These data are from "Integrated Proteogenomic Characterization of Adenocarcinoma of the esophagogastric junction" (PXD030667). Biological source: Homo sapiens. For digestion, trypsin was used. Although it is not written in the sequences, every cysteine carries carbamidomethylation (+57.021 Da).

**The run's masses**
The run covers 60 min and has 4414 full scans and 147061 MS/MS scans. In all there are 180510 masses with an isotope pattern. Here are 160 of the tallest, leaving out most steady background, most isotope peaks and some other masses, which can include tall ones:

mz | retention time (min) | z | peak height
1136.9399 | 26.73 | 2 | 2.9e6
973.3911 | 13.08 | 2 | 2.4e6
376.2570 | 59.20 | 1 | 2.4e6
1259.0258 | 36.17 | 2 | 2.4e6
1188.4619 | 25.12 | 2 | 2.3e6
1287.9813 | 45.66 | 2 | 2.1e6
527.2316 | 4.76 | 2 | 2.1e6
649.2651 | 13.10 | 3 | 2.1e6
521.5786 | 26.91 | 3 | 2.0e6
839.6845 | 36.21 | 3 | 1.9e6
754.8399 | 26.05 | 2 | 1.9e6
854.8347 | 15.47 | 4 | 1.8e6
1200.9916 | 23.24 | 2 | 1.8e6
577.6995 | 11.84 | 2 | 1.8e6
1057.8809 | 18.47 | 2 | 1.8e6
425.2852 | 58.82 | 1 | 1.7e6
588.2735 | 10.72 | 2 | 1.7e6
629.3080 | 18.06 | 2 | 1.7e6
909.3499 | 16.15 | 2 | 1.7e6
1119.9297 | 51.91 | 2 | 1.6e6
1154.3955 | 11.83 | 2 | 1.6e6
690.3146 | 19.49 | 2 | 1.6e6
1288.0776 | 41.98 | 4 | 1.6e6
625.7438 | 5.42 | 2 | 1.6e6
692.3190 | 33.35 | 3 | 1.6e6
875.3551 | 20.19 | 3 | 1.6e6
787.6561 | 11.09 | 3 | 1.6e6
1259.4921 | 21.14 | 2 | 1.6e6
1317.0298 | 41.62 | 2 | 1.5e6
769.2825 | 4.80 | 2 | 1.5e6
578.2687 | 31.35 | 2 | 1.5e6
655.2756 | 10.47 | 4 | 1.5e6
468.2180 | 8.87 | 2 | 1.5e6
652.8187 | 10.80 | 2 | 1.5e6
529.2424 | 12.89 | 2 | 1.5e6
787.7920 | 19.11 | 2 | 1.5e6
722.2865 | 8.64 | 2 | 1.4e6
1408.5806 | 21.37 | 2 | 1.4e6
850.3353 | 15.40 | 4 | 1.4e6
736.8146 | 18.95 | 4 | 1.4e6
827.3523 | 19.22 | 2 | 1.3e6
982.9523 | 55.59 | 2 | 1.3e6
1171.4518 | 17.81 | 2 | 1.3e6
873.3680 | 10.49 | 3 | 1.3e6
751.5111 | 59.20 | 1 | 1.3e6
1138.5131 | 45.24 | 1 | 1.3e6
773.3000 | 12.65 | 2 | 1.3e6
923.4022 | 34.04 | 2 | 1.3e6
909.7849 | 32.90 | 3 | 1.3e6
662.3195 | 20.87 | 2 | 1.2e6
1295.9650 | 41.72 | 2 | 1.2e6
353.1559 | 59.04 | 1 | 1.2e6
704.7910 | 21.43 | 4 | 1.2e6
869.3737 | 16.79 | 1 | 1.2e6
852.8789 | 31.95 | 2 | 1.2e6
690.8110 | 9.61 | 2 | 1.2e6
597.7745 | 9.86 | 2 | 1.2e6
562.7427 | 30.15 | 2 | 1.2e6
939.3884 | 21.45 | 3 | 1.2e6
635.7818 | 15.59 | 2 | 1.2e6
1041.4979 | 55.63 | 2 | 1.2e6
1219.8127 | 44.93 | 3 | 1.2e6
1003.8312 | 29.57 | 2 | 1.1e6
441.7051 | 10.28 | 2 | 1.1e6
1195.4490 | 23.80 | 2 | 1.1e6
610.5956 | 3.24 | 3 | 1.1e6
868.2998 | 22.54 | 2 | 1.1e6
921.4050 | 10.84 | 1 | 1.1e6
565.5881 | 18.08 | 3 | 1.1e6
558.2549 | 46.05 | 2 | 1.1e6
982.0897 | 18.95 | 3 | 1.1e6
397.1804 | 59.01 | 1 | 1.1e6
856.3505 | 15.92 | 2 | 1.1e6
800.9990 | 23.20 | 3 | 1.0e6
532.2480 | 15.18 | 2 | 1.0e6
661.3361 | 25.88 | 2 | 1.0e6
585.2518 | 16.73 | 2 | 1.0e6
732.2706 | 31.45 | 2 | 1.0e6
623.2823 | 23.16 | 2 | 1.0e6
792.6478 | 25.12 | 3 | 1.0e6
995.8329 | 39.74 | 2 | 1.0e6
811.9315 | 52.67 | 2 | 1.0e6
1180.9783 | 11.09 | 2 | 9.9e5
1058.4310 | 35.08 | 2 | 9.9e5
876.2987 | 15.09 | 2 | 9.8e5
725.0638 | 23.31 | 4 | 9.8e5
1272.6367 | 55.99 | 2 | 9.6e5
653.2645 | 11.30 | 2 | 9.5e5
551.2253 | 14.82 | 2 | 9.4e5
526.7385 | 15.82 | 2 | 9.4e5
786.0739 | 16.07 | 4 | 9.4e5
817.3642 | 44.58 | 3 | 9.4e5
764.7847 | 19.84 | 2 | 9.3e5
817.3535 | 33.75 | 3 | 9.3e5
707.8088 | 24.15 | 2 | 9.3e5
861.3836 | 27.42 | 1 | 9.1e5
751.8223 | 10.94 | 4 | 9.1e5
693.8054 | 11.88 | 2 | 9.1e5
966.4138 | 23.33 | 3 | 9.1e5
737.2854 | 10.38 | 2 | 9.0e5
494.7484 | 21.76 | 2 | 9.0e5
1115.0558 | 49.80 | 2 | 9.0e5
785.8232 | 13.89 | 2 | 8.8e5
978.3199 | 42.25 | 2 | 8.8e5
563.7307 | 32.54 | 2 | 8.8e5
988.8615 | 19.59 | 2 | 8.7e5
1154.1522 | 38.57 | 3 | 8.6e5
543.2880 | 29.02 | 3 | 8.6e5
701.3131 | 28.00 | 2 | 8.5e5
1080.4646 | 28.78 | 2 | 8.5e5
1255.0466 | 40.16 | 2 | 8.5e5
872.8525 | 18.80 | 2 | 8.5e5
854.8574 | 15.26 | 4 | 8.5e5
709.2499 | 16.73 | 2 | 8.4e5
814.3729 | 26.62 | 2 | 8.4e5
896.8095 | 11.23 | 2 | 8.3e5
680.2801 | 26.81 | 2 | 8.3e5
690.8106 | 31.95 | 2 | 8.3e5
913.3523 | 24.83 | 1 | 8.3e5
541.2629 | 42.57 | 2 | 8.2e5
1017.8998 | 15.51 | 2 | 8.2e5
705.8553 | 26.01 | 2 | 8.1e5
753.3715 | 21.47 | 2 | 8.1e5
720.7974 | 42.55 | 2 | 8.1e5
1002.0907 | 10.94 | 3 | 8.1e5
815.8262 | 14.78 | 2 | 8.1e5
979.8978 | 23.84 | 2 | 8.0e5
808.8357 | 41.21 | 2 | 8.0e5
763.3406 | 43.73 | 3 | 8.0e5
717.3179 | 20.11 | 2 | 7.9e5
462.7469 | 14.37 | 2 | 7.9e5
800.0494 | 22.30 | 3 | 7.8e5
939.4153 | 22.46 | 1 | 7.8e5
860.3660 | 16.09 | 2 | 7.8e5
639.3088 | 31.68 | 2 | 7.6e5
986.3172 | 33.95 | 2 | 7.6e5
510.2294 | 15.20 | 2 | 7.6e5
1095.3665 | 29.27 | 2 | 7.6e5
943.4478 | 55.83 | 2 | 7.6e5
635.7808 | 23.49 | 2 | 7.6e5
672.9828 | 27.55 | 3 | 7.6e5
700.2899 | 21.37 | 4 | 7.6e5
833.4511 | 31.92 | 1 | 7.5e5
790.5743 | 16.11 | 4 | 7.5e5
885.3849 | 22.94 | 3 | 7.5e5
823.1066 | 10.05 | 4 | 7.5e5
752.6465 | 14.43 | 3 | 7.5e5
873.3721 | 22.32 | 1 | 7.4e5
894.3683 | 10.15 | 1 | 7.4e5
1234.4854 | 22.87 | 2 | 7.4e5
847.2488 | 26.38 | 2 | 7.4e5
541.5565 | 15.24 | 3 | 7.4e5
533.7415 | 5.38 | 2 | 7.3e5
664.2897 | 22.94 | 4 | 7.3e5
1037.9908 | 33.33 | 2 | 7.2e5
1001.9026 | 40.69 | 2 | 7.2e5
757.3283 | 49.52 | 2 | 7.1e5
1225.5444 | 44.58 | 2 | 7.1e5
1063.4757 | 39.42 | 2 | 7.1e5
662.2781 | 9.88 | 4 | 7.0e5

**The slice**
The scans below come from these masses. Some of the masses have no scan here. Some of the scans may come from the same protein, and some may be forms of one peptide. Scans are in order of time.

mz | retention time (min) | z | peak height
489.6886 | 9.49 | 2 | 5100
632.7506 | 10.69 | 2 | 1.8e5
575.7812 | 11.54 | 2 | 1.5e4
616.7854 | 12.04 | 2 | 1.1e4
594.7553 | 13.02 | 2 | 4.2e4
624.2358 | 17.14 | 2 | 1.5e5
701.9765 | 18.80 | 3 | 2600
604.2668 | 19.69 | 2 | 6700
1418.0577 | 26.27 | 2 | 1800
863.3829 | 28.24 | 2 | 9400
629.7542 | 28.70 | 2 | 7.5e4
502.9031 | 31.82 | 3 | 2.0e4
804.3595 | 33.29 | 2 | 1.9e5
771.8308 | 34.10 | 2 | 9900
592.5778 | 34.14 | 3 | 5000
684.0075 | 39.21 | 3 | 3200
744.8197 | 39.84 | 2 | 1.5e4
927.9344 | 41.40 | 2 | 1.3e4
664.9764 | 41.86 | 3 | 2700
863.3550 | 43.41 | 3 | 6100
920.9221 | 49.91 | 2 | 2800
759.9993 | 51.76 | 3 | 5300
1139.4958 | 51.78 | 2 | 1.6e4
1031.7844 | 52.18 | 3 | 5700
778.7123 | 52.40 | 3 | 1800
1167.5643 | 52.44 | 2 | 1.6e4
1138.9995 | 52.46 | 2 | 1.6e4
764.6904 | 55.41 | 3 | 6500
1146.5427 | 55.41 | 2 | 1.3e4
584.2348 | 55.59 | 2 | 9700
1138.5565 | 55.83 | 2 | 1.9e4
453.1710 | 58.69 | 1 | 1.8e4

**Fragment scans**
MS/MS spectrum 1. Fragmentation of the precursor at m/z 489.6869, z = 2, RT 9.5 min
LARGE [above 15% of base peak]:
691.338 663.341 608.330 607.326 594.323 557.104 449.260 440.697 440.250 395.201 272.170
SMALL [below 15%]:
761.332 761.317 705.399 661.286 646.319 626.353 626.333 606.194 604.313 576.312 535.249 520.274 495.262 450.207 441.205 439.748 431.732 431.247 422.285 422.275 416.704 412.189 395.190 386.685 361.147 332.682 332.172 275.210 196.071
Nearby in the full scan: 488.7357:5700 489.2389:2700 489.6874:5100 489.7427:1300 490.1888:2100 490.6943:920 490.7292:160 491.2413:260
Putative peptide: GCS[+79.9663]GDFKK (0.99)
Protein: Interleukin-21 receptor (IL21R, Q9HBE5)
Marked peaks: {"275.210": "y2+", "332.172": "y6-H3PO4++", "412.189": "y7-H3PO4++", "422.275": "y3+", "440.697": "precursor-H3PO4++", "520.274": "y4-NH3+", "557.104": "b5+", "576.312": "y5-H2O+", "594.323": "y5+", "606.194": "b6-H3PO4+", "663.341": "y6-H3PO4+", "761.317": "y6+"}

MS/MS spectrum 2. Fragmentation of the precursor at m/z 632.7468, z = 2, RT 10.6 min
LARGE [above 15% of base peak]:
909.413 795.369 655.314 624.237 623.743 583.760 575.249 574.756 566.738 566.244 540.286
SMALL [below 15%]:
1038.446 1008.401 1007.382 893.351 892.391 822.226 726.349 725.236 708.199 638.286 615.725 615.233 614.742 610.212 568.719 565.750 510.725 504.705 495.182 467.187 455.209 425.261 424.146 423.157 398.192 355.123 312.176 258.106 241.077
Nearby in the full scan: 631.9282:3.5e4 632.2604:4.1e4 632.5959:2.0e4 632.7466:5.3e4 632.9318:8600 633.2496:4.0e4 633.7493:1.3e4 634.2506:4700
Putative peptide: QENS[+79.9663]ADDLHR (0.99)
Protein: Protein DOP1B (DOP1B, Q9Y3R5)
Marked peaks: {"241.077": "b2-NH3+", "258.106": "b2+", "312.176": "y2+", "355.123": "b3-NH3+", "398.192": "y7-H3PO4++", "425.261": "y3+", "455.209": "y8-H3PO4++", "540.286": "y4+", "568.719": "y9++", "583.760": "precursor-H3PO4++", "623.743": "precursor-H2O++", "624.237": "precursor-NH3++", "638.286": "y5-NH3+", "655.314": "y5+", "726.349": "y6+", "795.369": "y7-H3PO4+", "822.226": "b7-H2O+", "893.351": "y7+", "909.413": "y8-H3PO4+", "1007.382": "y8+", "1038.446": "y9-H3PO4+"}

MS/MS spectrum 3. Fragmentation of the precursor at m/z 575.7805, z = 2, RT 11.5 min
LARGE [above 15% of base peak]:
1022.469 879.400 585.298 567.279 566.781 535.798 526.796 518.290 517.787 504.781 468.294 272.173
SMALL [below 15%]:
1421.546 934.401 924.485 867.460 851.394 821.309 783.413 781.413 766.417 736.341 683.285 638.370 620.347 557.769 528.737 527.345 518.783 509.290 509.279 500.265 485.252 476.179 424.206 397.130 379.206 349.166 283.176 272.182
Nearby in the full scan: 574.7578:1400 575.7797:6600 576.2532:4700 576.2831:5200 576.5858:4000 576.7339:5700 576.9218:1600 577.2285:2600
Putative peptide: KGTQTS[+79.9663]PVPR (0.80); else KGTQT[+79.9663]SPVPR (0.15)
Same sequence; the site is what is uncertain.
Protein: Zinc finger protein 423 (ZNF423, Q2M1K9)
Marked peaks (best match): {"272.173": "y2+", "468.294": "y4+", "526.796": "precursor-H3PO4++", "566.781": "precursor-H2O++", "585.298": "b6-H3PO4+", "638.370": "y6-H3PO4+", "683.285": "b6+", "736.341": "y6+", "766.417": "y7-H3PO4+", "879.400": "b8+", "924.485": "y9-H3PO4+", "1022.469": "y9+"}

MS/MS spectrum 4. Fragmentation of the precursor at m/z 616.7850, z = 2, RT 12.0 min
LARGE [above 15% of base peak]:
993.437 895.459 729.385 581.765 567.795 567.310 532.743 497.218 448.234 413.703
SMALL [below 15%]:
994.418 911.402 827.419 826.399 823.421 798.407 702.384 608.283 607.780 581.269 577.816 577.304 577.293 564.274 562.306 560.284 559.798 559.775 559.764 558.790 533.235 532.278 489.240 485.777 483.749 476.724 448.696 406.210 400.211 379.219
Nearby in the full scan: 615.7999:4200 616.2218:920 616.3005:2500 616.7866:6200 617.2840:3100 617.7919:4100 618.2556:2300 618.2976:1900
Putative peptide: APAPS[+79.9663]PAKEER (0.99)
Protein: Paralemmin-1 (PALM, O75781)
Marked peaks: {"406.210": "b5-H3PO4+", "448.234": "y8-H3PO4++", "448.696": "y7++", "483.749": "y9-H3PO4++", "497.218": "y8++", "532.278": "y10-H3PO4++", "532.743": "y9++", "567.795": "precursor-H3PO4++", "581.269": "y10++", "607.780": "precursor-H2O++", "608.283": "precursor-NH3++", "702.384": "b8-H3PO4+", "729.385": "y6+", "798.407": "y7-H3PO4+", "895.459": "y8-H3PO4+", "911.402": "b9-H2O+", "993.437": "y8+"}

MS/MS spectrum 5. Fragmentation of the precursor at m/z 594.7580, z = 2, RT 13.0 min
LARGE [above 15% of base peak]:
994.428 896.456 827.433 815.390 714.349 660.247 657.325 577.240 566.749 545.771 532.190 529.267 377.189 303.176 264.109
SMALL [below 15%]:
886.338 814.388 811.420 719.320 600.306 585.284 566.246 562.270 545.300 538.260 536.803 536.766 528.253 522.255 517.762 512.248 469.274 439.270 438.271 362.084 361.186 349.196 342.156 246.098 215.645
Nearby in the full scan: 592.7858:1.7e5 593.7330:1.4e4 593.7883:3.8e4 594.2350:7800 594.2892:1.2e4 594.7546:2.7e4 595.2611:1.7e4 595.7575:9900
Putative peptide: GHS[+79.9663]IGGAPEQR (0.99)
Protein: Protein Atg16l2 (ATG16L2, Q8NAA4)
Marked peaks: {"264.109": "b3-H3PO4+", "303.176": "y2+", "362.084": "b3+", "377.189": "b4-H3PO4+", "512.248": "y4-NH3+", "529.267": "y4+", "532.190": "b5+", "545.771": "precursor-H3PO4++", "562.270": "b7-H3PO4+", "566.246": "y10++", "600.306": "y5+", "657.325": "y6+", "660.247": "b7+", "714.349": "y7+", "827.433": "y8+", "886.338": "b9+", "896.456": "y9-H3PO4+", "994.428": "y9+"}

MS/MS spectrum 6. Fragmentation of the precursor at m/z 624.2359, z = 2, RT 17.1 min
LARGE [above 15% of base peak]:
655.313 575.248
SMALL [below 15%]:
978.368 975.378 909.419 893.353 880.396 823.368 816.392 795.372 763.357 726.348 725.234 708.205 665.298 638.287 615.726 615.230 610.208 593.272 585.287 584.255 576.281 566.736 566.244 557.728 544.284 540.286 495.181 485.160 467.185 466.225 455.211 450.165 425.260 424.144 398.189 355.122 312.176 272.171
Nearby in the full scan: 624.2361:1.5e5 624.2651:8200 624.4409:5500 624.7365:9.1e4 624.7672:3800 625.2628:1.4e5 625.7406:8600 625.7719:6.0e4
Compared with scan 2, the neutral mass is about 17.02 Da lighter. Shared peaks include that scan's y2+, y3+, y4+, y5+, y6+ and y7+.
Putative peptide: [-17.0265]-QENS[+79.9663]ADDLHR (0.99)
Protein: Protein DOP1B (DOP1B, Q9Y3R5)
Marked peaks: {"312.176": "y2+", "355.122": "b3+", "398.189": "y7-H3PO4++", "424.144": "b4-H3PO4+", "425.260": "y3+", "455.211": "y8-H3PO4++", "495.181": "b5-H3PO4+", "540.286": "y4+", "575.248": "precursor-H3PO4++", "610.208": "b6-H3PO4+", "615.230": "precursor-H2O++", "615.726": "precursor-NH3++", "638.287": "y5-NH3+", "655.313": "y5+", "725.234": "b7-H3PO4+", "726.348": "y6+", "795.372": "y7-H3PO4+", "893.353": "y7+", "909.419": "y8-H3PO4+", "975.378": "b9-H3PO4+"}

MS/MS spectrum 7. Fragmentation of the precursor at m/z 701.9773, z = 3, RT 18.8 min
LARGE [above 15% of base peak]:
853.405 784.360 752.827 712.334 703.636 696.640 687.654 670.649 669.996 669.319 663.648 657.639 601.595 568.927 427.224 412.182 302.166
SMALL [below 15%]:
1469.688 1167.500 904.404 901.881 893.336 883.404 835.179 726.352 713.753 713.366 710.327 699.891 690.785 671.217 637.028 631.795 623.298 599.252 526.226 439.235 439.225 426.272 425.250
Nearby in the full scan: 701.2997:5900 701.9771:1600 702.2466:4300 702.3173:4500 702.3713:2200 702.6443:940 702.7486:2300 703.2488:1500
Compared with scan 2, this peptide measures about 839.43 Da heavier. The peaks in common include scan 2's y3+, y6+ and y7+.
Putative peptide: TSIHCLKQENS[+79.9663]ADDLHR (0.90)
Protein: Protein DOP1B (DOP1B, Q9Y3R5)
Marked peaks: {"302.166": "b3+", "425.250": "y3+", "439.225": "b4+", "599.252": "b5+", "669.319": "precursor-H3PO4+++", "712.334": "b6+", "726.352": "y6+", "784.360": "y13-H3PO4++", "893.336": "y7+", "901.881": "y14++"}

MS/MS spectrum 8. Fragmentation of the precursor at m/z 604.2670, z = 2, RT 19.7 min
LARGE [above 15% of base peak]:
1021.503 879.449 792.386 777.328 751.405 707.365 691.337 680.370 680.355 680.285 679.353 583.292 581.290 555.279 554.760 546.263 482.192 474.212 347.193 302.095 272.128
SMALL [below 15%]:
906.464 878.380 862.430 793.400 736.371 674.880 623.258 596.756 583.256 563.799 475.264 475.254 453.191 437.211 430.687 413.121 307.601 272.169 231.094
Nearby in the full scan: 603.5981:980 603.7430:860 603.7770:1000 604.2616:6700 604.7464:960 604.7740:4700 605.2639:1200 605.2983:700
Putative peptide: LSETPGPSS[+79.9663]PR (0.90); else LSETPGPS[+79.9663]SPR (0.10)
Same sequence; the site is what is uncertain.
Protein: Rho guanine nucleotide exchange factor 5 (ARHGEF5, Q12774)
Marked peaks (best match): {"272.169": "y2+", "430.687": "y8-H2O++", "555.279": "precursor-H3PO4++", "623.258": "y5+", "679.353": "y7-H3PO4+", "680.285": "y6+", "777.328": "y7+", "878.380": "y8+"}

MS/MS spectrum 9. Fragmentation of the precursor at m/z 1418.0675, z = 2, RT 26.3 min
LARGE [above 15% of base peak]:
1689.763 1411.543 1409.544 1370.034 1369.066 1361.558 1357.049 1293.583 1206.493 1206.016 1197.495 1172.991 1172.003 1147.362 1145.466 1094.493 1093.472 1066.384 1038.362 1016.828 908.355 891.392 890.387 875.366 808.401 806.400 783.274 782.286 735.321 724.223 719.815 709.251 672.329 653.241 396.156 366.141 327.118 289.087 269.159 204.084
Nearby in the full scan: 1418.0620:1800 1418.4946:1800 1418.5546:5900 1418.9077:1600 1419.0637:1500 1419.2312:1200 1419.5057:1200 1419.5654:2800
Putative peptide: YYS[+79.9663]PCEEHPAETNQNEGSESGTIR (0.85); else YYSPCEEHPAET[+79.9663]NQNEGSESGTIR (0.05)
Same sequence; the site is what is uncertain.
Protein: Rho guanine nucleotide exchange factor 5 (ARHGEF5, Q12774)
Marked peaks (best match): {"396.156": "b3-H3PO4+", "653.241": "b5-H3PO4+", "782.286": "b6-H3PO4+", "806.400": "y8+", "1206.016": "y22-H3PO4++", "1369.066": "precursor-H3PO4++", "1409.544": "precursor-NH3++", "1689.763": "y16+"}

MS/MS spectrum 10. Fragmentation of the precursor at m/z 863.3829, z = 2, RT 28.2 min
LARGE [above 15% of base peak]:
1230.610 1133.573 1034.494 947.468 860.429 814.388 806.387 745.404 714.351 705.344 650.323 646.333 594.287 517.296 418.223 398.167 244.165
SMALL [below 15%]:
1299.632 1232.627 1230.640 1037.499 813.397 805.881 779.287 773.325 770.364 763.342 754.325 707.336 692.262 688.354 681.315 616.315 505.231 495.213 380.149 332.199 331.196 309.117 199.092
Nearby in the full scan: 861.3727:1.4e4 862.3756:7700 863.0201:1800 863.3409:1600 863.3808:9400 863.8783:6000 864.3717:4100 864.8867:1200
Putative peptide: AEQS[+79.9663]PVSSDVEVSSPK (0.99)
Protein: Zinc finger protein 423 (ZNF423, Q2M1K9)
Marked peaks: {"244.165": "y2+", "331.196": "y3+", "398.167": "b4-H3PO4+", "418.223": "y4+", "495.213": "b5-H3PO4+", "517.296": "y5+", "594.287": "b6-H3PO4+", "646.333": "y6+", "650.323": "y13-H3PO4++", "681.315": "b7-H3PO4+", "692.262": "b6+", "714.351": "y14-H3PO4++", "745.404": "y7+", "754.325": "y14-H2O++", "763.342": "y14++", "779.287": "b7+", "814.388": "precursor-H3PO4++", "860.429": "y8+", "947.468": "y9+", "1034.494": "y10+", "1133.573": "y11+", "1230.610": "y12+", "1299.632": "y13-H3PO4+"}

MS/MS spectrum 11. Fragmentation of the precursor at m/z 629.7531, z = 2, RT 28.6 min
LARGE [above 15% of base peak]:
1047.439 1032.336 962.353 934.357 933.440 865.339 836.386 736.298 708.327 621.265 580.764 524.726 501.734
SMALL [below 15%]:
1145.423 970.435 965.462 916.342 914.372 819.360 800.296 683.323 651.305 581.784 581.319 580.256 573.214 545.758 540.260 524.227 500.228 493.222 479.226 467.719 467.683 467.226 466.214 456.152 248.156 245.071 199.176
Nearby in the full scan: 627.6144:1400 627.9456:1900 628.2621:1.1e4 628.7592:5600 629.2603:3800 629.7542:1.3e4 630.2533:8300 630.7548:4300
Putative peptide: ASS[+79.9663]PQGFDVDR (0.95)
Protein: Annexin A13 (ANXA13, P27216)
Marked peaks: {"467.226": "y8++", "501.734": "y9-H3PO4++", "580.764": "precursor-H3PO4++", "651.305": "y5+", "708.327": "y6+", "819.360": "y7-NH3+", "836.386": "y7+", "933.440": "y8+"}

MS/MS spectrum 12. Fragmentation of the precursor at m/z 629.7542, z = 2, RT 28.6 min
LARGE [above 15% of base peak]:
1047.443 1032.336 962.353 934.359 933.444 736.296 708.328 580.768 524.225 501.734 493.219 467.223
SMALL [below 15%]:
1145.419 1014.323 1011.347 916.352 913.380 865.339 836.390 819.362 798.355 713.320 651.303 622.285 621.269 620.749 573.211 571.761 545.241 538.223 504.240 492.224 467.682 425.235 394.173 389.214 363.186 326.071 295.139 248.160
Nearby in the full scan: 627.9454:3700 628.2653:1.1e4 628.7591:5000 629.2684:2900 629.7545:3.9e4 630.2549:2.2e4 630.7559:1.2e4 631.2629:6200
The same precursor as scan 11 and at about the same time. The peaks in common include scan 11's y5+, y6+, y7+, y8+ and y8++.
Putative peptide: ASS[+79.9663]PQGFDVDR (0.95)
Protein: Annexin A13 (ANXA13, P27216)
Marked peaks: {"326.071": "b3+", "389.214": "y3+", "467.223": "y8++", "501.734": "y9-H3PO4++", "504.240": "y4+", "545.241": "y10-H3PO4++", "580.768": "precursor-H3PO4++", "620.749": "precursor-H2O++", "651.303": "y5+", "708.328": "y6+", "819.362": "y7-NH3+", "836.390": "y7+", "933.444": "y8+"}

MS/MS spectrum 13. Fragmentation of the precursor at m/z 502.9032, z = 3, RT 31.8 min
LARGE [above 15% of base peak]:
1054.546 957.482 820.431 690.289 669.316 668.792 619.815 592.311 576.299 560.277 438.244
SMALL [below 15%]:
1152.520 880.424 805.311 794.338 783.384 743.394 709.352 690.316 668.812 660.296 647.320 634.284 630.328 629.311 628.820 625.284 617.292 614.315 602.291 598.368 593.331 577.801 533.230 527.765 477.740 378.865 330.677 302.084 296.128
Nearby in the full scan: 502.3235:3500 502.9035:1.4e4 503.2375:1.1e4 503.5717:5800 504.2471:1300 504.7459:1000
Putative peptide: no peptide assigned

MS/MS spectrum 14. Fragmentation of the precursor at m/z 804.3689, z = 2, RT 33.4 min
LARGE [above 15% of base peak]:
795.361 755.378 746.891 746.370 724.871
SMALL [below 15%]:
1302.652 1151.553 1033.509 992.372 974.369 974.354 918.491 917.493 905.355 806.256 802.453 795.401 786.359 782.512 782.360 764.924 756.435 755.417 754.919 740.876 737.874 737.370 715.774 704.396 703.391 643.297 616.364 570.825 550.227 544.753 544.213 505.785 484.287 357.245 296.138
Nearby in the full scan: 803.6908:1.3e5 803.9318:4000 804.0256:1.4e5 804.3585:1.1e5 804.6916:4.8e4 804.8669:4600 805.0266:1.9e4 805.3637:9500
Putative peptide: HASS[+79.9663]LDDVSLASTPK (0.40); else HAS[+79.9663]SLDDVSLASTPK (0.15); else something else (0.45)
Same sequence; the site is what is uncertain.
Protein: Nucleoprotein TPR (TPR, P12270), if the peptide is right
Marked peaks (best match): {"296.138": "b3+", "616.364": "y6+", "703.391": "y7+", "755.378": "precursor-H3PO4++", "795.361": "precursor-H2O++", "802.453": "y8+", "806.256": "b7+", "905.355": "b8+", "917.493": "y9+", "974.369": "b9-H2O+", "992.372": "b9+"}

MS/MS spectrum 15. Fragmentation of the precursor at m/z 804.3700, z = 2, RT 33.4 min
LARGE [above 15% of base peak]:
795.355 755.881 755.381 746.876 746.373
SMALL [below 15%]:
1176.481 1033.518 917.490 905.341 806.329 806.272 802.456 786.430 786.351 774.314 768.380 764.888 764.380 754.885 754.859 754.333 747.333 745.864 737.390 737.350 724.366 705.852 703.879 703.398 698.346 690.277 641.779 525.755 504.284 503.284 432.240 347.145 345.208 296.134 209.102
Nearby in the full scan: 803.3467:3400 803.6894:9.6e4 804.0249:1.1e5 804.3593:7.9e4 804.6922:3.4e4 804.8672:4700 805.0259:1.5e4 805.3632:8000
Putative peptide: HASS[+79.9663]LDDVSLASTPK (0.90); else HAS[+79.9663]SLDDVSLASTPK (0.10)
Same sequence; the site is what is uncertain.
Protein: Nucleoprotein TPR (TPR, P12270)
Marked peaks (best match): {"209.102": "b2+", "296.134": "b3+", "345.208": "y3+", "432.240": "y4+", "503.284": "y5+", "703.398": "y7+", "755.381": "precursor-H3PO4++", "755.881": "precursor-H3PO4++ isotope", "795.355": "precursor-H2O++", "802.456": "y8+", "806.272": "b7+", "905.341": "b8+", "917.490": "y9+", "1176.481": "b11+"}

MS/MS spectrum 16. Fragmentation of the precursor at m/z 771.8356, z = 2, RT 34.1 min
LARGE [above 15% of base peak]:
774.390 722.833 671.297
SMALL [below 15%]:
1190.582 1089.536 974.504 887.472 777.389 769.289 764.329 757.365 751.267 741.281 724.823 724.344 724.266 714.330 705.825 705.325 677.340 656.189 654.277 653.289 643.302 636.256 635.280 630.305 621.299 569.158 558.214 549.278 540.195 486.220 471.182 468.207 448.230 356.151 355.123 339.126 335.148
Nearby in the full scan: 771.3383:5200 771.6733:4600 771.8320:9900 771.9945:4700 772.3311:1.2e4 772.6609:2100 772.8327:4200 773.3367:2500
Putative peptide: GQS[+79.9663]TDSLPQTICR (0.90); else GQST[+79.9663]DSLPQTICR (0.05)
Same sequence; the site is what is uncertain.
Protein: FERM domain-containing protein 6 (FRMD6, Q96NE9)
Marked peaks (best match): {"335.148": "y2+", "356.151": "b4-H3PO4+", "448.230": "y3+", "471.182": "b5-H3PO4+", "549.278": "y4+", "558.214": "b6-H3PO4+", "569.158": "b5+", "630.305": "y11-H3PO4++", "656.189": "b6+", "671.297": "b7-H3PO4+", "677.340": "y5+", "751.267": "b7-H2O+", "757.365": "y6-NH3+", "774.390": "y6+", "887.472": "y7+", "974.504": "y8+", "1089.536": "y9+", "1190.582": "y10+"}

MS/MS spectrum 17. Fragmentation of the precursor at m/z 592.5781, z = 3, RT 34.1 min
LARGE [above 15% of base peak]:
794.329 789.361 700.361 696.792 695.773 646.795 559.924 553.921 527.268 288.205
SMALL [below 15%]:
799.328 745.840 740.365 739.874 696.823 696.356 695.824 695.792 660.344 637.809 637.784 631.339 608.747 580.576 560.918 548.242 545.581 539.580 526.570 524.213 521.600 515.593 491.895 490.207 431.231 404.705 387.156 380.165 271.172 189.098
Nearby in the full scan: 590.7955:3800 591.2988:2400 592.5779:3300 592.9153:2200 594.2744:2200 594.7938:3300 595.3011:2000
Putative peptide: TSTDRHS[+79.9663]LS[+79.9663]LDDIR (0.60); else TST[+79.9663]DRHSLS[+79.9663]LDDIR (0.20); else TS[+79.9663]TDRHSLS[+79.9663]LDDIR (0.05); else something else (0.15)
Same sequence; the site is what is uncertain.
Protein: FERM domain-containing protein 6 (FRMD6, Q96NE9)
Marked peaks (best match): {"271.172": "y2-NH3+", "288.205": "y2+", "387.156": "b4-H2O+", "524.213": "b9-H3PO4++", "559.924": "precursor-H3PO4+++", "631.339": "y5+", "695.792": "b12-H3PO4++", "700.361": "y6-H3PO4+", "794.329": "y12++"}

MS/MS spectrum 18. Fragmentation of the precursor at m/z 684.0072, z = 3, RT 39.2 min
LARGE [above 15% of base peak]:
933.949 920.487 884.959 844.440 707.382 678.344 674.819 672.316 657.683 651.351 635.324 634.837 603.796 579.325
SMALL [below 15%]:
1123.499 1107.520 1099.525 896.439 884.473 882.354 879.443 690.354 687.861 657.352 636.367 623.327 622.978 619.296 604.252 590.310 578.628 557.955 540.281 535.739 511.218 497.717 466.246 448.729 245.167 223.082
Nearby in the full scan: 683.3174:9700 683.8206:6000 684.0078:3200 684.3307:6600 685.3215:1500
Putative peptide: LAVS[+79.9663]SRGENLVHQIQYR (0.55); else LAVSS[+79.9663]RGENLVHQIQYR (0.35)
Same sequence; the site is what is uncertain.
Protein: Scavenger receptor cysteine-rich type 1 protein M130 (CD163, Q86VB7)
Marked peaks (best match): {"448.729": "b9-H3PO4++", "466.246": "y3+", "497.717": "b9++", "579.325": "y4+", "603.796": "b11++", "623.327": "b12-H3PO4++", "651.351": "precursor-H3PO4+++", "672.316": "b12++", "678.344": "precursor-NH3+++", "690.354": "y5-NH3+", "707.382": "y5+", "844.440": "y6+", "884.473": "y15-H3PO4++", "1107.520": "b10+"}

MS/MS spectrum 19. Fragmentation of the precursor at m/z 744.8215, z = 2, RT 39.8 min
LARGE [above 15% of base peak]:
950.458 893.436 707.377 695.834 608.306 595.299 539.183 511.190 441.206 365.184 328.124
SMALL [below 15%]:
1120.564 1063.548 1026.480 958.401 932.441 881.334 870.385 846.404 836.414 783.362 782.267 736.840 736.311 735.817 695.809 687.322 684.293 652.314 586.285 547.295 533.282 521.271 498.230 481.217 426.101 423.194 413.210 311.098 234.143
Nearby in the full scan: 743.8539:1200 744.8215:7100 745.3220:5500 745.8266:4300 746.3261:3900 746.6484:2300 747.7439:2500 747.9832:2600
Putative peptide: SNS[+79.9663]GLGGEVSGVMSK (0.85); else S[+79.9663]NSGLGGEVSGVMSK (0.10)
Same sequence; the site is what is uncertain.
Protein: LIM domain-containing protein 1 (LIMD1, Q9UGP4)
Marked peaks (best match): {"234.143": "y2+", "328.124": "b4-H3PO4+", "365.184": "y3+", "426.101": "b4+", "441.206": "b5-H3PO4+", "498.230": "b6-H3PO4+", "511.190": "a5+", "521.271": "y5+", "539.183": "b5+", "595.299": "y13-H3PO4++", "608.306": "y6+", "652.314": "y14-H3PO4++", "684.293": "b8-H3PO4+", "695.834": "precursor-H3PO4++", "707.377": "y7+", "735.817": "precursor-H2O++", "736.311": "precursor-NH3++", "782.267": "b8+", "783.362": "b9-H3PO4+", "836.414": "y8+", "870.385": "b10-H3PO4+", "881.334": "b9+", "893.436": "y9+", "932.441": "y10-H2O+", "950.458": "y10+", "1026.480": "b12-H3PO4+", "1063.548": "y11+", "1120.564": "y12+"}

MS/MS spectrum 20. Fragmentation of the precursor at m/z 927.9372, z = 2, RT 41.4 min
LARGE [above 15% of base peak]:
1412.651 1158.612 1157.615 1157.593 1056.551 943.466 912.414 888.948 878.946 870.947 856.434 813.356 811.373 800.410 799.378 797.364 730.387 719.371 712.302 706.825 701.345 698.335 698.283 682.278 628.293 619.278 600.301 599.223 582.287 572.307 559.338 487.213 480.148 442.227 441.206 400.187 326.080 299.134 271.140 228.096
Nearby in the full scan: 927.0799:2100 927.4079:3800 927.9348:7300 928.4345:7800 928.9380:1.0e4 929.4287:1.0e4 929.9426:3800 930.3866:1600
Putative peptide: S[+79.9663]ASATSLTLSHCVDVVK (0.45); else SAS[+79.9663]ATSLTLSHCVDVVK (0.35); else SASAT[+79.9663]SLTLSHCVDVVK (0.15)
Same sequence; the site is what is uncertain.
Protein: Protein Atg16l2 (ATG16L2, Q8NAA4)
Marked peaks (best match): {"228.096": "b3-H3PO4+", "299.134": "b4-H3PO4+", "326.080": "b3+", "400.187": "b5-H3PO4+", "480.148": "b5-H2O+", "487.213": "b6-H3PO4+", "559.338": "y5+", "600.301": "b7-H3PO4+", "698.283": "b7+", "701.345": "b8-H3PO4+", "706.825": "b14-H3PO4++", "719.371": "y6+", "800.410": "y15-NH3++", "856.434": "y7+", "878.946": "precursor-H3PO4++", "912.414": "b9+", "943.466": "y8+", "1056.551": "y9+", "1157.593": "y10+", "1412.651": "b14-H3PO4+"}

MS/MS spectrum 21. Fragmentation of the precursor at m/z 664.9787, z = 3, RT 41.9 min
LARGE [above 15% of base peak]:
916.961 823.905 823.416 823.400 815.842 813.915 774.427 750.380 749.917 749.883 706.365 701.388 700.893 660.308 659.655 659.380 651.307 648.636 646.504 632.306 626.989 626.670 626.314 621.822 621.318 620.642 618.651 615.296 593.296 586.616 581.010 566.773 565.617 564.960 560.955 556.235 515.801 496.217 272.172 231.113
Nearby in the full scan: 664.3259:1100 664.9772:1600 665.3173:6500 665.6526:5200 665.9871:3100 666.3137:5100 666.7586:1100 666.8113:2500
Putative peptide: none found

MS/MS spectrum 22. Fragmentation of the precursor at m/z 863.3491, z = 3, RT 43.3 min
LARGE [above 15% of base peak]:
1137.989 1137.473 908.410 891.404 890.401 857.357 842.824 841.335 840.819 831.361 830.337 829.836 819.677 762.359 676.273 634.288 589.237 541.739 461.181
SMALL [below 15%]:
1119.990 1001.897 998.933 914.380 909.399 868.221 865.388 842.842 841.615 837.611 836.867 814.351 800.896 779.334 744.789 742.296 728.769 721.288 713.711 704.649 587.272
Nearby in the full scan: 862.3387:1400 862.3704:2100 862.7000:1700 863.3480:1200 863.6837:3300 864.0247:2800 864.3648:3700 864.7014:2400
Putative peptide: unassigned

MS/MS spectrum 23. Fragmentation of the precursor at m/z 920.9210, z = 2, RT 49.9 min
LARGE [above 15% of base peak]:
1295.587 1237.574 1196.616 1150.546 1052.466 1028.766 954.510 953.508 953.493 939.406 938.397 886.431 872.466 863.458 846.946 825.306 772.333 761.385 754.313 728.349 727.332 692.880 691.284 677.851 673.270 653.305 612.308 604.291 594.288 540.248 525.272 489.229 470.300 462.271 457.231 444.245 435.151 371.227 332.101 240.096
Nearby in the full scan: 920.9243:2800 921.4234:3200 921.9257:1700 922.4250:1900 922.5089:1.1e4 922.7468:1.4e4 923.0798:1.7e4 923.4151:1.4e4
Putative peptide: SSDGSLGSVLLDSPSS[+79.9663]PR (0.50); else SSDGSLGSVLLDSPS[+79.9663]SPR (0.30); else SSDGSLGSVLLDS[+79.9663]PSSPR (0.05)
Same sequence; the site is what is uncertain.
Protein: LIM domain-containing protein 1 (LIMD1, Q9UGP4)
Marked peaks (best match): {"525.272": "y5-H3PO4+", "612.308": "y6-H3PO4+", "673.270": "b8-H2O+", "691.284": "b8+", "727.332": "y7-H3PO4+", "772.333": "b9-H2O+", "825.306": "y7+", "938.397": "y8+", "953.508": "y9-H3PO4+", "954.510": "y9-H3PO4+ isotope", "1150.546": "y10+", "1196.616": "y12-H3PO4+", "1237.574": "y11+"}

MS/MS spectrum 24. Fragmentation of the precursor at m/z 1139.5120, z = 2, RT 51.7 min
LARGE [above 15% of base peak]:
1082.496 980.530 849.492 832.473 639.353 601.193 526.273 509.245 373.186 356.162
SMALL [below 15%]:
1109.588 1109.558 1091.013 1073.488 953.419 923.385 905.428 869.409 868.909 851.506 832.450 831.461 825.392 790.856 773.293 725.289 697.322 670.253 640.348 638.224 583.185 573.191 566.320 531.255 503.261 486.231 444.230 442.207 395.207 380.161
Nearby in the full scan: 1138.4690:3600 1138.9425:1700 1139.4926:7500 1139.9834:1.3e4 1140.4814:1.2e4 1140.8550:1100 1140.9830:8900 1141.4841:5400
Putative peptide: QLMASPS[+79.9663]QDMEMPLINQHK (0.85); else QLMAS[+79.9663]PSQDMEMPLINQHK (0.15)
Same sequence; the site is what is uncertain.
Protein: Tyrosine-protein kinase transmembrane receptor ROR2 (ROR2, Q01974)
Marked peaks (best match): {"356.162": "b3-NH3+", "373.186": "b3+", "395.207": "y3-NH3+", "444.230": "b4+", "503.261": "a5+", "509.245": "y4-NH3+", "526.273": "y4+", "531.255": "b5+", "639.353": "y5+", "697.322": "b7-H3PO4+", "825.392": "b8-H3PO4+", "832.473": "y7-NH3+", "849.492": "y7+", "868.909": "y15-H3PO4++", "869.409": "y15-H3PO4++ isotope", "923.385": "b8+", "953.419": "y16++", "980.530": "y8+", "1109.588": "y9+"}

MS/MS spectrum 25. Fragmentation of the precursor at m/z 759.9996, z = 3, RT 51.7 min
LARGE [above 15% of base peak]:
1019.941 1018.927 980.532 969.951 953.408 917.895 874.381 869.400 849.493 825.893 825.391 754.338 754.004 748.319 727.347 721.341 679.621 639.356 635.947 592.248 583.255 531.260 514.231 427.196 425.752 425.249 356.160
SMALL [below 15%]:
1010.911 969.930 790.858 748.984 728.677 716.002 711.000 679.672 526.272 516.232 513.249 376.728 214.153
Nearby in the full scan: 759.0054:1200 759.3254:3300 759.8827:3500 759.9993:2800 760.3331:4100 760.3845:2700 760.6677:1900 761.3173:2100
Same neutral mass as scan 24, at another charge and at about the same time. Recurring here: scan 24's b5+, y4+, y5+, y7+, y8+ and y16++.
Putative peptide: QLMASPS[+79.9663]QDMEMPLINQHK (0.98)
Protein: Tyrosine-protein kinase transmembrane receptor ROR2 (ROR2, Q01974)
Marked peaks: {"214.153": "a2+", "356.160": "b3-NH3+", "425.249": "y7++", "427.196": "b4-NH3+", "513.249": "b5-H2O+", "514.231": "b5-NH3+", "526.272": "y4+", "531.260": "b5+", "635.947": "y16+++", "639.356": "y5+", "679.621": "y17+++", "727.347": "precursor-H3PO4+++", "754.004": "precursor-H2O+++", "754.338": "precursor-H2O+++ isotope", "825.391": "b8-H3PO4+", "849.493": "y7+", "874.381": "y14++", "917.895": "y15++", "953.408": "y16++", "969.951": "y17-H3PO4++", "980.532": "y8+", "1018.927": "y17++"}

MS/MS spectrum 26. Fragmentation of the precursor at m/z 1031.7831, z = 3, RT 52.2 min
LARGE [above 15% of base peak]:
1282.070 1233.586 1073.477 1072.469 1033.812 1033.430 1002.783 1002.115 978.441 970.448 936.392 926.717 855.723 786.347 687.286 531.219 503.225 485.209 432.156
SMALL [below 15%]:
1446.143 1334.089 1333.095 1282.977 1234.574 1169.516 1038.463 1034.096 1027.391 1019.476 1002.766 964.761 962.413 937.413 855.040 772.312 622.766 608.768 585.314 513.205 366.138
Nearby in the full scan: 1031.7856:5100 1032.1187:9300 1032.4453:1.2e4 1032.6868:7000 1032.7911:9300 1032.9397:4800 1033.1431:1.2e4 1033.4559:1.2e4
Putative peptide: EACAVPEPQESGSEEHLPLSQFT[+79.9663]TVDR (0.25); else EACAVPEPQESGSEEHLPLSQFTT[+79.9663]VDR (0.15); else EACAVPEPQESGSEEHLPLS[+79.9663]QFTTVDR (0.15); else something else (0.45)
Same sequence; the site is what is uncertain.
Protein: Protein DOP1B (DOP1B, Q9Y3R5), if the peptide is right
Marked peaks (best match): {"432.156": "b4+", "503.225": "a5+", "513.205": "b5-H2O+", "531.219": "b5+", "1033.430": "y8+", "1282.070": "y22++"}

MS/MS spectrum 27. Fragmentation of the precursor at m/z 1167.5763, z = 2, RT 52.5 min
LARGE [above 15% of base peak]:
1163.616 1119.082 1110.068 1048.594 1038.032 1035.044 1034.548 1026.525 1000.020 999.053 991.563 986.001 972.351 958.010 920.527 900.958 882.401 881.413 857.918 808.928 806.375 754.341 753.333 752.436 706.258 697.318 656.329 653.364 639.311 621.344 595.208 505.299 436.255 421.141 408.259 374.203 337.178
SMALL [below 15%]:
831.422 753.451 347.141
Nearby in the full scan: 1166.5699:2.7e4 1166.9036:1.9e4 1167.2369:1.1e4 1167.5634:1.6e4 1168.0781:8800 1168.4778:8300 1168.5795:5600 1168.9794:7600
Putative peptide: VS[+79.9663]PGLPSPNLEN[+0.9840]GAPAVGPVQPR (0.90)
Protein: LIM domain-containing protein 1 (LIMD1, Q9UGP4)
Marked peaks: {"421.141": "b4+", "436.255": "b5-H3PO4+", "653.364": "y6+", "752.436": "y7+", "808.928": "y16++", "831.422": "b9-H3PO4+", "900.958": "y18++", "920.527": "y9+", "986.001": "y20++", "991.563": "y10+", "1034.548": "y21++", "1035.044": "y21++ isotope", "1048.594": "y11+", "1163.616": "y12+"}

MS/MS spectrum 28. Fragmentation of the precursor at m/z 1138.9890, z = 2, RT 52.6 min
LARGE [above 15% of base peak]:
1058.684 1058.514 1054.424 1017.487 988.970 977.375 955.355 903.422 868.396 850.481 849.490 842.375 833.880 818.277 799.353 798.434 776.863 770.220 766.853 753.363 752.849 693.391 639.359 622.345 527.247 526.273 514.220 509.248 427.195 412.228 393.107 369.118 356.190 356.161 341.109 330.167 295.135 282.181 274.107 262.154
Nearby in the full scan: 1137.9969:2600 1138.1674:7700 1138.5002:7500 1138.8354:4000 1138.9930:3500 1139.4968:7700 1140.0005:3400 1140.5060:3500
Relative to scan 25, the neutral mass is about 1.01 Da lighter. Shared peaks include that scan's y4+, y5+ and y7+.
Putative peptide: [-17.0265]-QLMASPS[+79.9663]QDMEM[+15.9949]PLINQHK (0.65); else [-17.0265]-QLMAS[+79.9663]PSQDMEM[+15.9949]PLINQHK (0.10); else [-17.0265]-QLMAS[+79.9663]PSQDM[+15.9949]EMPLINQHK (0.10)
Same sequence; the site is what is uncertain.
Protein: Tyrosine-protein kinase transmembrane receptor ROR2 (ROR2, Q01974)
Marked peaks (best match): {"356.161": "b3+", "356.190": "internal INQ", "412.228": "y3+", "427.195": "b4+", "509.248": "y4-NH3+", "514.220": "b5+", "526.273": "y4+", "639.359": "y5+", "849.490": "y7+", "1054.424": "b10-H3PO4+"}

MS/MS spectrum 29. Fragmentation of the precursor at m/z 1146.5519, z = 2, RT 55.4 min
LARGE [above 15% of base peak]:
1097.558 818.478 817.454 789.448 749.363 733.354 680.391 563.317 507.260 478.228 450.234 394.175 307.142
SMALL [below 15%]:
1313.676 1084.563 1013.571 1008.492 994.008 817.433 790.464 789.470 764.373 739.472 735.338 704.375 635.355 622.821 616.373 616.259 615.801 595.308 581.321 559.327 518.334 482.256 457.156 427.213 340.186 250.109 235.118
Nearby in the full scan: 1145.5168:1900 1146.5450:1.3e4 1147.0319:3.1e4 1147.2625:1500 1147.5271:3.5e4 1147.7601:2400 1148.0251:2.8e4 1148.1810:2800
Putative peptide: LS[+79.9663]PTSLVHPVM[+15.9949]STLPELSCK (0.60); else LSPTS[+79.9663]LVHPVM[+15.9949]STLPELSCK (0.15); else LSPT[+79.9663]SLVHPVM[+15.9949]STLPELSCK (0.10)
Same sequence; the site is what is uncertain.
Protein: LIM domain-containing protein 1 (LIMD1, Q9UGP4)
Marked peaks (best match): {"235.118": "internal HP", "307.142": "y2+", "340.186": "internal LPE", "394.175": "y3+", "507.260": "y4+", "581.321": "b6-H3PO4+", "635.355": "internal PTSLVH", "680.391": "b7-H3PO4+", "733.354": "y6+", "749.363": "y13-NH3++", "817.454": "b8-H3PO4+", "1013.571": "b10-H3PO4+", "1097.558": "precursor-H3PO4++", "1313.676": "y12-CH4SO+"}

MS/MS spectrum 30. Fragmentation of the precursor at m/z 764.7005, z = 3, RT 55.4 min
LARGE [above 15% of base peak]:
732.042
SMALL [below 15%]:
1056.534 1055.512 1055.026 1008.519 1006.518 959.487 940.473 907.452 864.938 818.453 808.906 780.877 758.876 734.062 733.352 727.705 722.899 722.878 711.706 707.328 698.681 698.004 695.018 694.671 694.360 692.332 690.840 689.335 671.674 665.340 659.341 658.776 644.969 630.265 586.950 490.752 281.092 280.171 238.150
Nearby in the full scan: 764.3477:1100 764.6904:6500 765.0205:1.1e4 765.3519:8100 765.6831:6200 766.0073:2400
Putative peptide: LS[+79.9663]PTSLVHPVM[+15.9949]STLPELSCK (0.90)
Protein: LIM domain-containing protein 1 (LIMD1, Q9UGP4)
Marked peaks: {"280.171": "b3-H3PO4+", "281.092": "b2+", "689.335": "y12++", "732.042": "precursor-H3PO4+++", "733.352": "y6+", "907.452": "y16++", "1006.518": "y18++"}

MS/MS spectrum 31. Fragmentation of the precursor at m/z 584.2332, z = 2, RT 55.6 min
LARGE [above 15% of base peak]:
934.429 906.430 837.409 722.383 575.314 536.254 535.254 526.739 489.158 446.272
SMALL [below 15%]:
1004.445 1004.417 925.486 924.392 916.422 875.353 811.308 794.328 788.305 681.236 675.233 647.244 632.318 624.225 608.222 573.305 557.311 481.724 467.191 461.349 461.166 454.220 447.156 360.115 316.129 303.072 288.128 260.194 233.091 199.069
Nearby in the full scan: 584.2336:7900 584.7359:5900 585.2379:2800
Putative peptide: YS[+79.9663]DFEWLK (0.99)
Protein: Sorting nexin-12 (SNX12, Q9UMY4)
Marked peaks: {"233.091": "b2-H3PO4+", "260.194": "y2+", "303.072": "a2+", "446.272": "y3+", "535.254": "precursor-H3PO4++", "575.314": "y4+", "624.225": "b5-H3PO4+", "722.383": "y5+", "837.409": "y6+", "906.430": "y7-H3PO4+"}

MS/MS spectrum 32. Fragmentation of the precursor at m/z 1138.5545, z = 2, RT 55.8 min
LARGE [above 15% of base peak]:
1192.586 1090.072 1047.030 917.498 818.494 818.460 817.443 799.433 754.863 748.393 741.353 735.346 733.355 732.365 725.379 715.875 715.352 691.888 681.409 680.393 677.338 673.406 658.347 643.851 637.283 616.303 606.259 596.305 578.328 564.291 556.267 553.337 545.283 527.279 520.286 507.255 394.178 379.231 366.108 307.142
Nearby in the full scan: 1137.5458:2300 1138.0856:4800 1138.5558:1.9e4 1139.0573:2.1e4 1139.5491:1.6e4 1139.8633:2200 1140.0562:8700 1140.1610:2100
Putative peptide: LS[+79.9663]PTSLVHPVMSTLPELSCK (0.65); else LSPTS[+79.9663]LVHPVMSTLPELSCK (0.15); else LSPT[+79.9663]SLVHPVMSTLPELSCK (0.10)
Same sequence; the site is what is uncertain.
Protein: LIM domain-containing protein 1 (LIMD1, Q9UGP4)
Marked peaks (best match): {"307.142": "y2+", "366.108": "internal S[+79.9663]PT", "394.178": "y3+", "507.255": "y4+", "680.393": "b7-H3PO4+", "715.352": "y6-H2O+", "733.355": "y6+", "741.353": "y13-NH3++", "817.443": "b8-H3PO4+"}

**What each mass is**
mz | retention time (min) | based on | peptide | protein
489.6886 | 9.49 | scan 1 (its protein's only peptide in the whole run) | GCS[+79.9663]GDFKK | IL21R (rests on one peptide)
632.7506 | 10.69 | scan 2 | QENS[+79.9663]ADDLHR | DOP1B
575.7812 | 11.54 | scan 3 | KGTQTS[+79.9663]PVPR (site uncertain) | ZNF423
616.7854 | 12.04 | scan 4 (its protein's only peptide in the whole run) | APAPS[+79.9663]PAKEER | PALM (rests on one peptide)
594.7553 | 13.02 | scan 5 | GHS[+79.9663]IGGAPEQR | ATG16L2
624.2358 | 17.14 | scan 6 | [-17.0265]-QENS[+79.9663]ADDLHR | DOP1B
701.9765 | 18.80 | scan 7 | TSIHCLKQENS[+79.9663]ADDLHR | DOP1B
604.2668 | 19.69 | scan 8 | LSETPGPSS[+79.9663]PR (site uncertain) | ARHGEF5
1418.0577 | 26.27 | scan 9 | YYS[+79.9663]PCEEHPAETNQNEGSESGTIR (site uncertain) | ARHGEF5
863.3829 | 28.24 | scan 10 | AEQS[+79.9663]PVSSDVEVSSPK | ZNF423
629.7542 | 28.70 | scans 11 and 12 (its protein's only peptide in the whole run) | ASS[+79.9663]PQGFDVDR | ANXA13 (rests on one peptide)
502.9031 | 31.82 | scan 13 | unlabelled | -
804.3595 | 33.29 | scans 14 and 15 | HASS[+79.9663]LDDVSLASTPK (site uncertain) | TPR
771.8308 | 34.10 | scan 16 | GQS[+79.9663]TDSLPQTICR (site uncertain) | FRMD6
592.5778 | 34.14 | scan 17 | TSTDRHS[+79.9663]LS[+79.9663]LDDIR (site uncertain) | FRMD6
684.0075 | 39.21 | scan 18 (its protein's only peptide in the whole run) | LAVS[+79.9663]SRGENLVHQIQYR (site uncertain) | CD163 (rests on one peptide)
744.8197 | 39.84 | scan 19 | SNS[+79.9663]GLGGEVSGVMSK (site uncertain) | LIMD1
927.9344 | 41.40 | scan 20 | S[+79.9663]ASATSLTLSHCVDVVK (site uncertain) | ATG16L2
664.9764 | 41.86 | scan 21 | unlabelled | -
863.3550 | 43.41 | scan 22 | unlabelled | -
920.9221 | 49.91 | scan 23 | SSDGSLGSVLLDSPSS[+79.9663]PR (site uncertain) | LIMD1
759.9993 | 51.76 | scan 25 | QLMASPS[+79.9663]QDMEMPLINQHK | ROR2
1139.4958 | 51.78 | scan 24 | QLMASPS[+79.9663]QDMEMPLINQHK (site uncertain) | ROR2
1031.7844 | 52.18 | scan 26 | EACAVPEPQESGSEEHLPLSQFT[+79.9663]TVDR (only a guess) | DOP1B, if the peptide is right
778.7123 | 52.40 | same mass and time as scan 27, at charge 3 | VS[+79.9663]PGLPSPNLEN[+0.9840]GAPAVGPVQPR | LIMD1
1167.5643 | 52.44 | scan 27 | VS[+79.9663]PGLPSPNLEN[+0.9840]GAPAVGPVQPR | LIMD1
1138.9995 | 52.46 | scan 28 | [-17.0265]-QLMASPS[+79.9663]QDMEM[+15.9949]PLINQHK (site uncertain) | ROR2
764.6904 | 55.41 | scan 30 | LS[+79.9663]PTSLVHPVM[+15.9949]STLPELSCK | LIMD1
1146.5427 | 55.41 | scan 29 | LS[+79.9663]PTSLVHPVM[+15.9949]STLPELSCK (site uncertain) | LIMD1
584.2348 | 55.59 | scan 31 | YS[+79.9663]DFEWLK | SNX12
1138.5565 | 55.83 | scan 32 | LS[+79.9663]PTSLVHPVMSTLPELSCK (site uncertain) | LIMD1
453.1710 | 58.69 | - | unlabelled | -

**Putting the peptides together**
- Scans 2, 6 and 7: 2 peptides of Protein DOP1B (DOP1B, Q9Y3R5). These scans cover residues 1011-1027 of its 2298 residues. Scan 26 may belong here too.
- Scans 3 and 10: 2 peptides of Zinc finger protein 423 (ZNF423, Q2M1K9). These scans cover residues 601-616 and 1155-1164 of its 1284 residues.
- Scans 5 and 20: 2 peptides of Protein Atg16l2 (ATG16L2, Q8NAA4). These scans cover residues 276-292 and 302-312 of its 619 residues.
- Scans 8 and 9: 2 peptides of Rho guanine nucleotide exchange factor 5 (ARHGEF5, Q12774). These scans cover residues 182-205 and 1118-1128 of its 1597 residues.
- Scans 16 and 17: 2 peptides of FERM domain-containing protein 6 (FRMD6, Q96NE9). These scans cover residues 520-532 and 536-549 of its 622 residues.
- Scans 19, 23, 27, 29, 30 and 32: 4 peptides of LIM domain-containing protein 1 (LIMD1, Q9UGP4). These scans cover residues 271-293, 314-328, 383-402 and 409-426 of its 676 residues.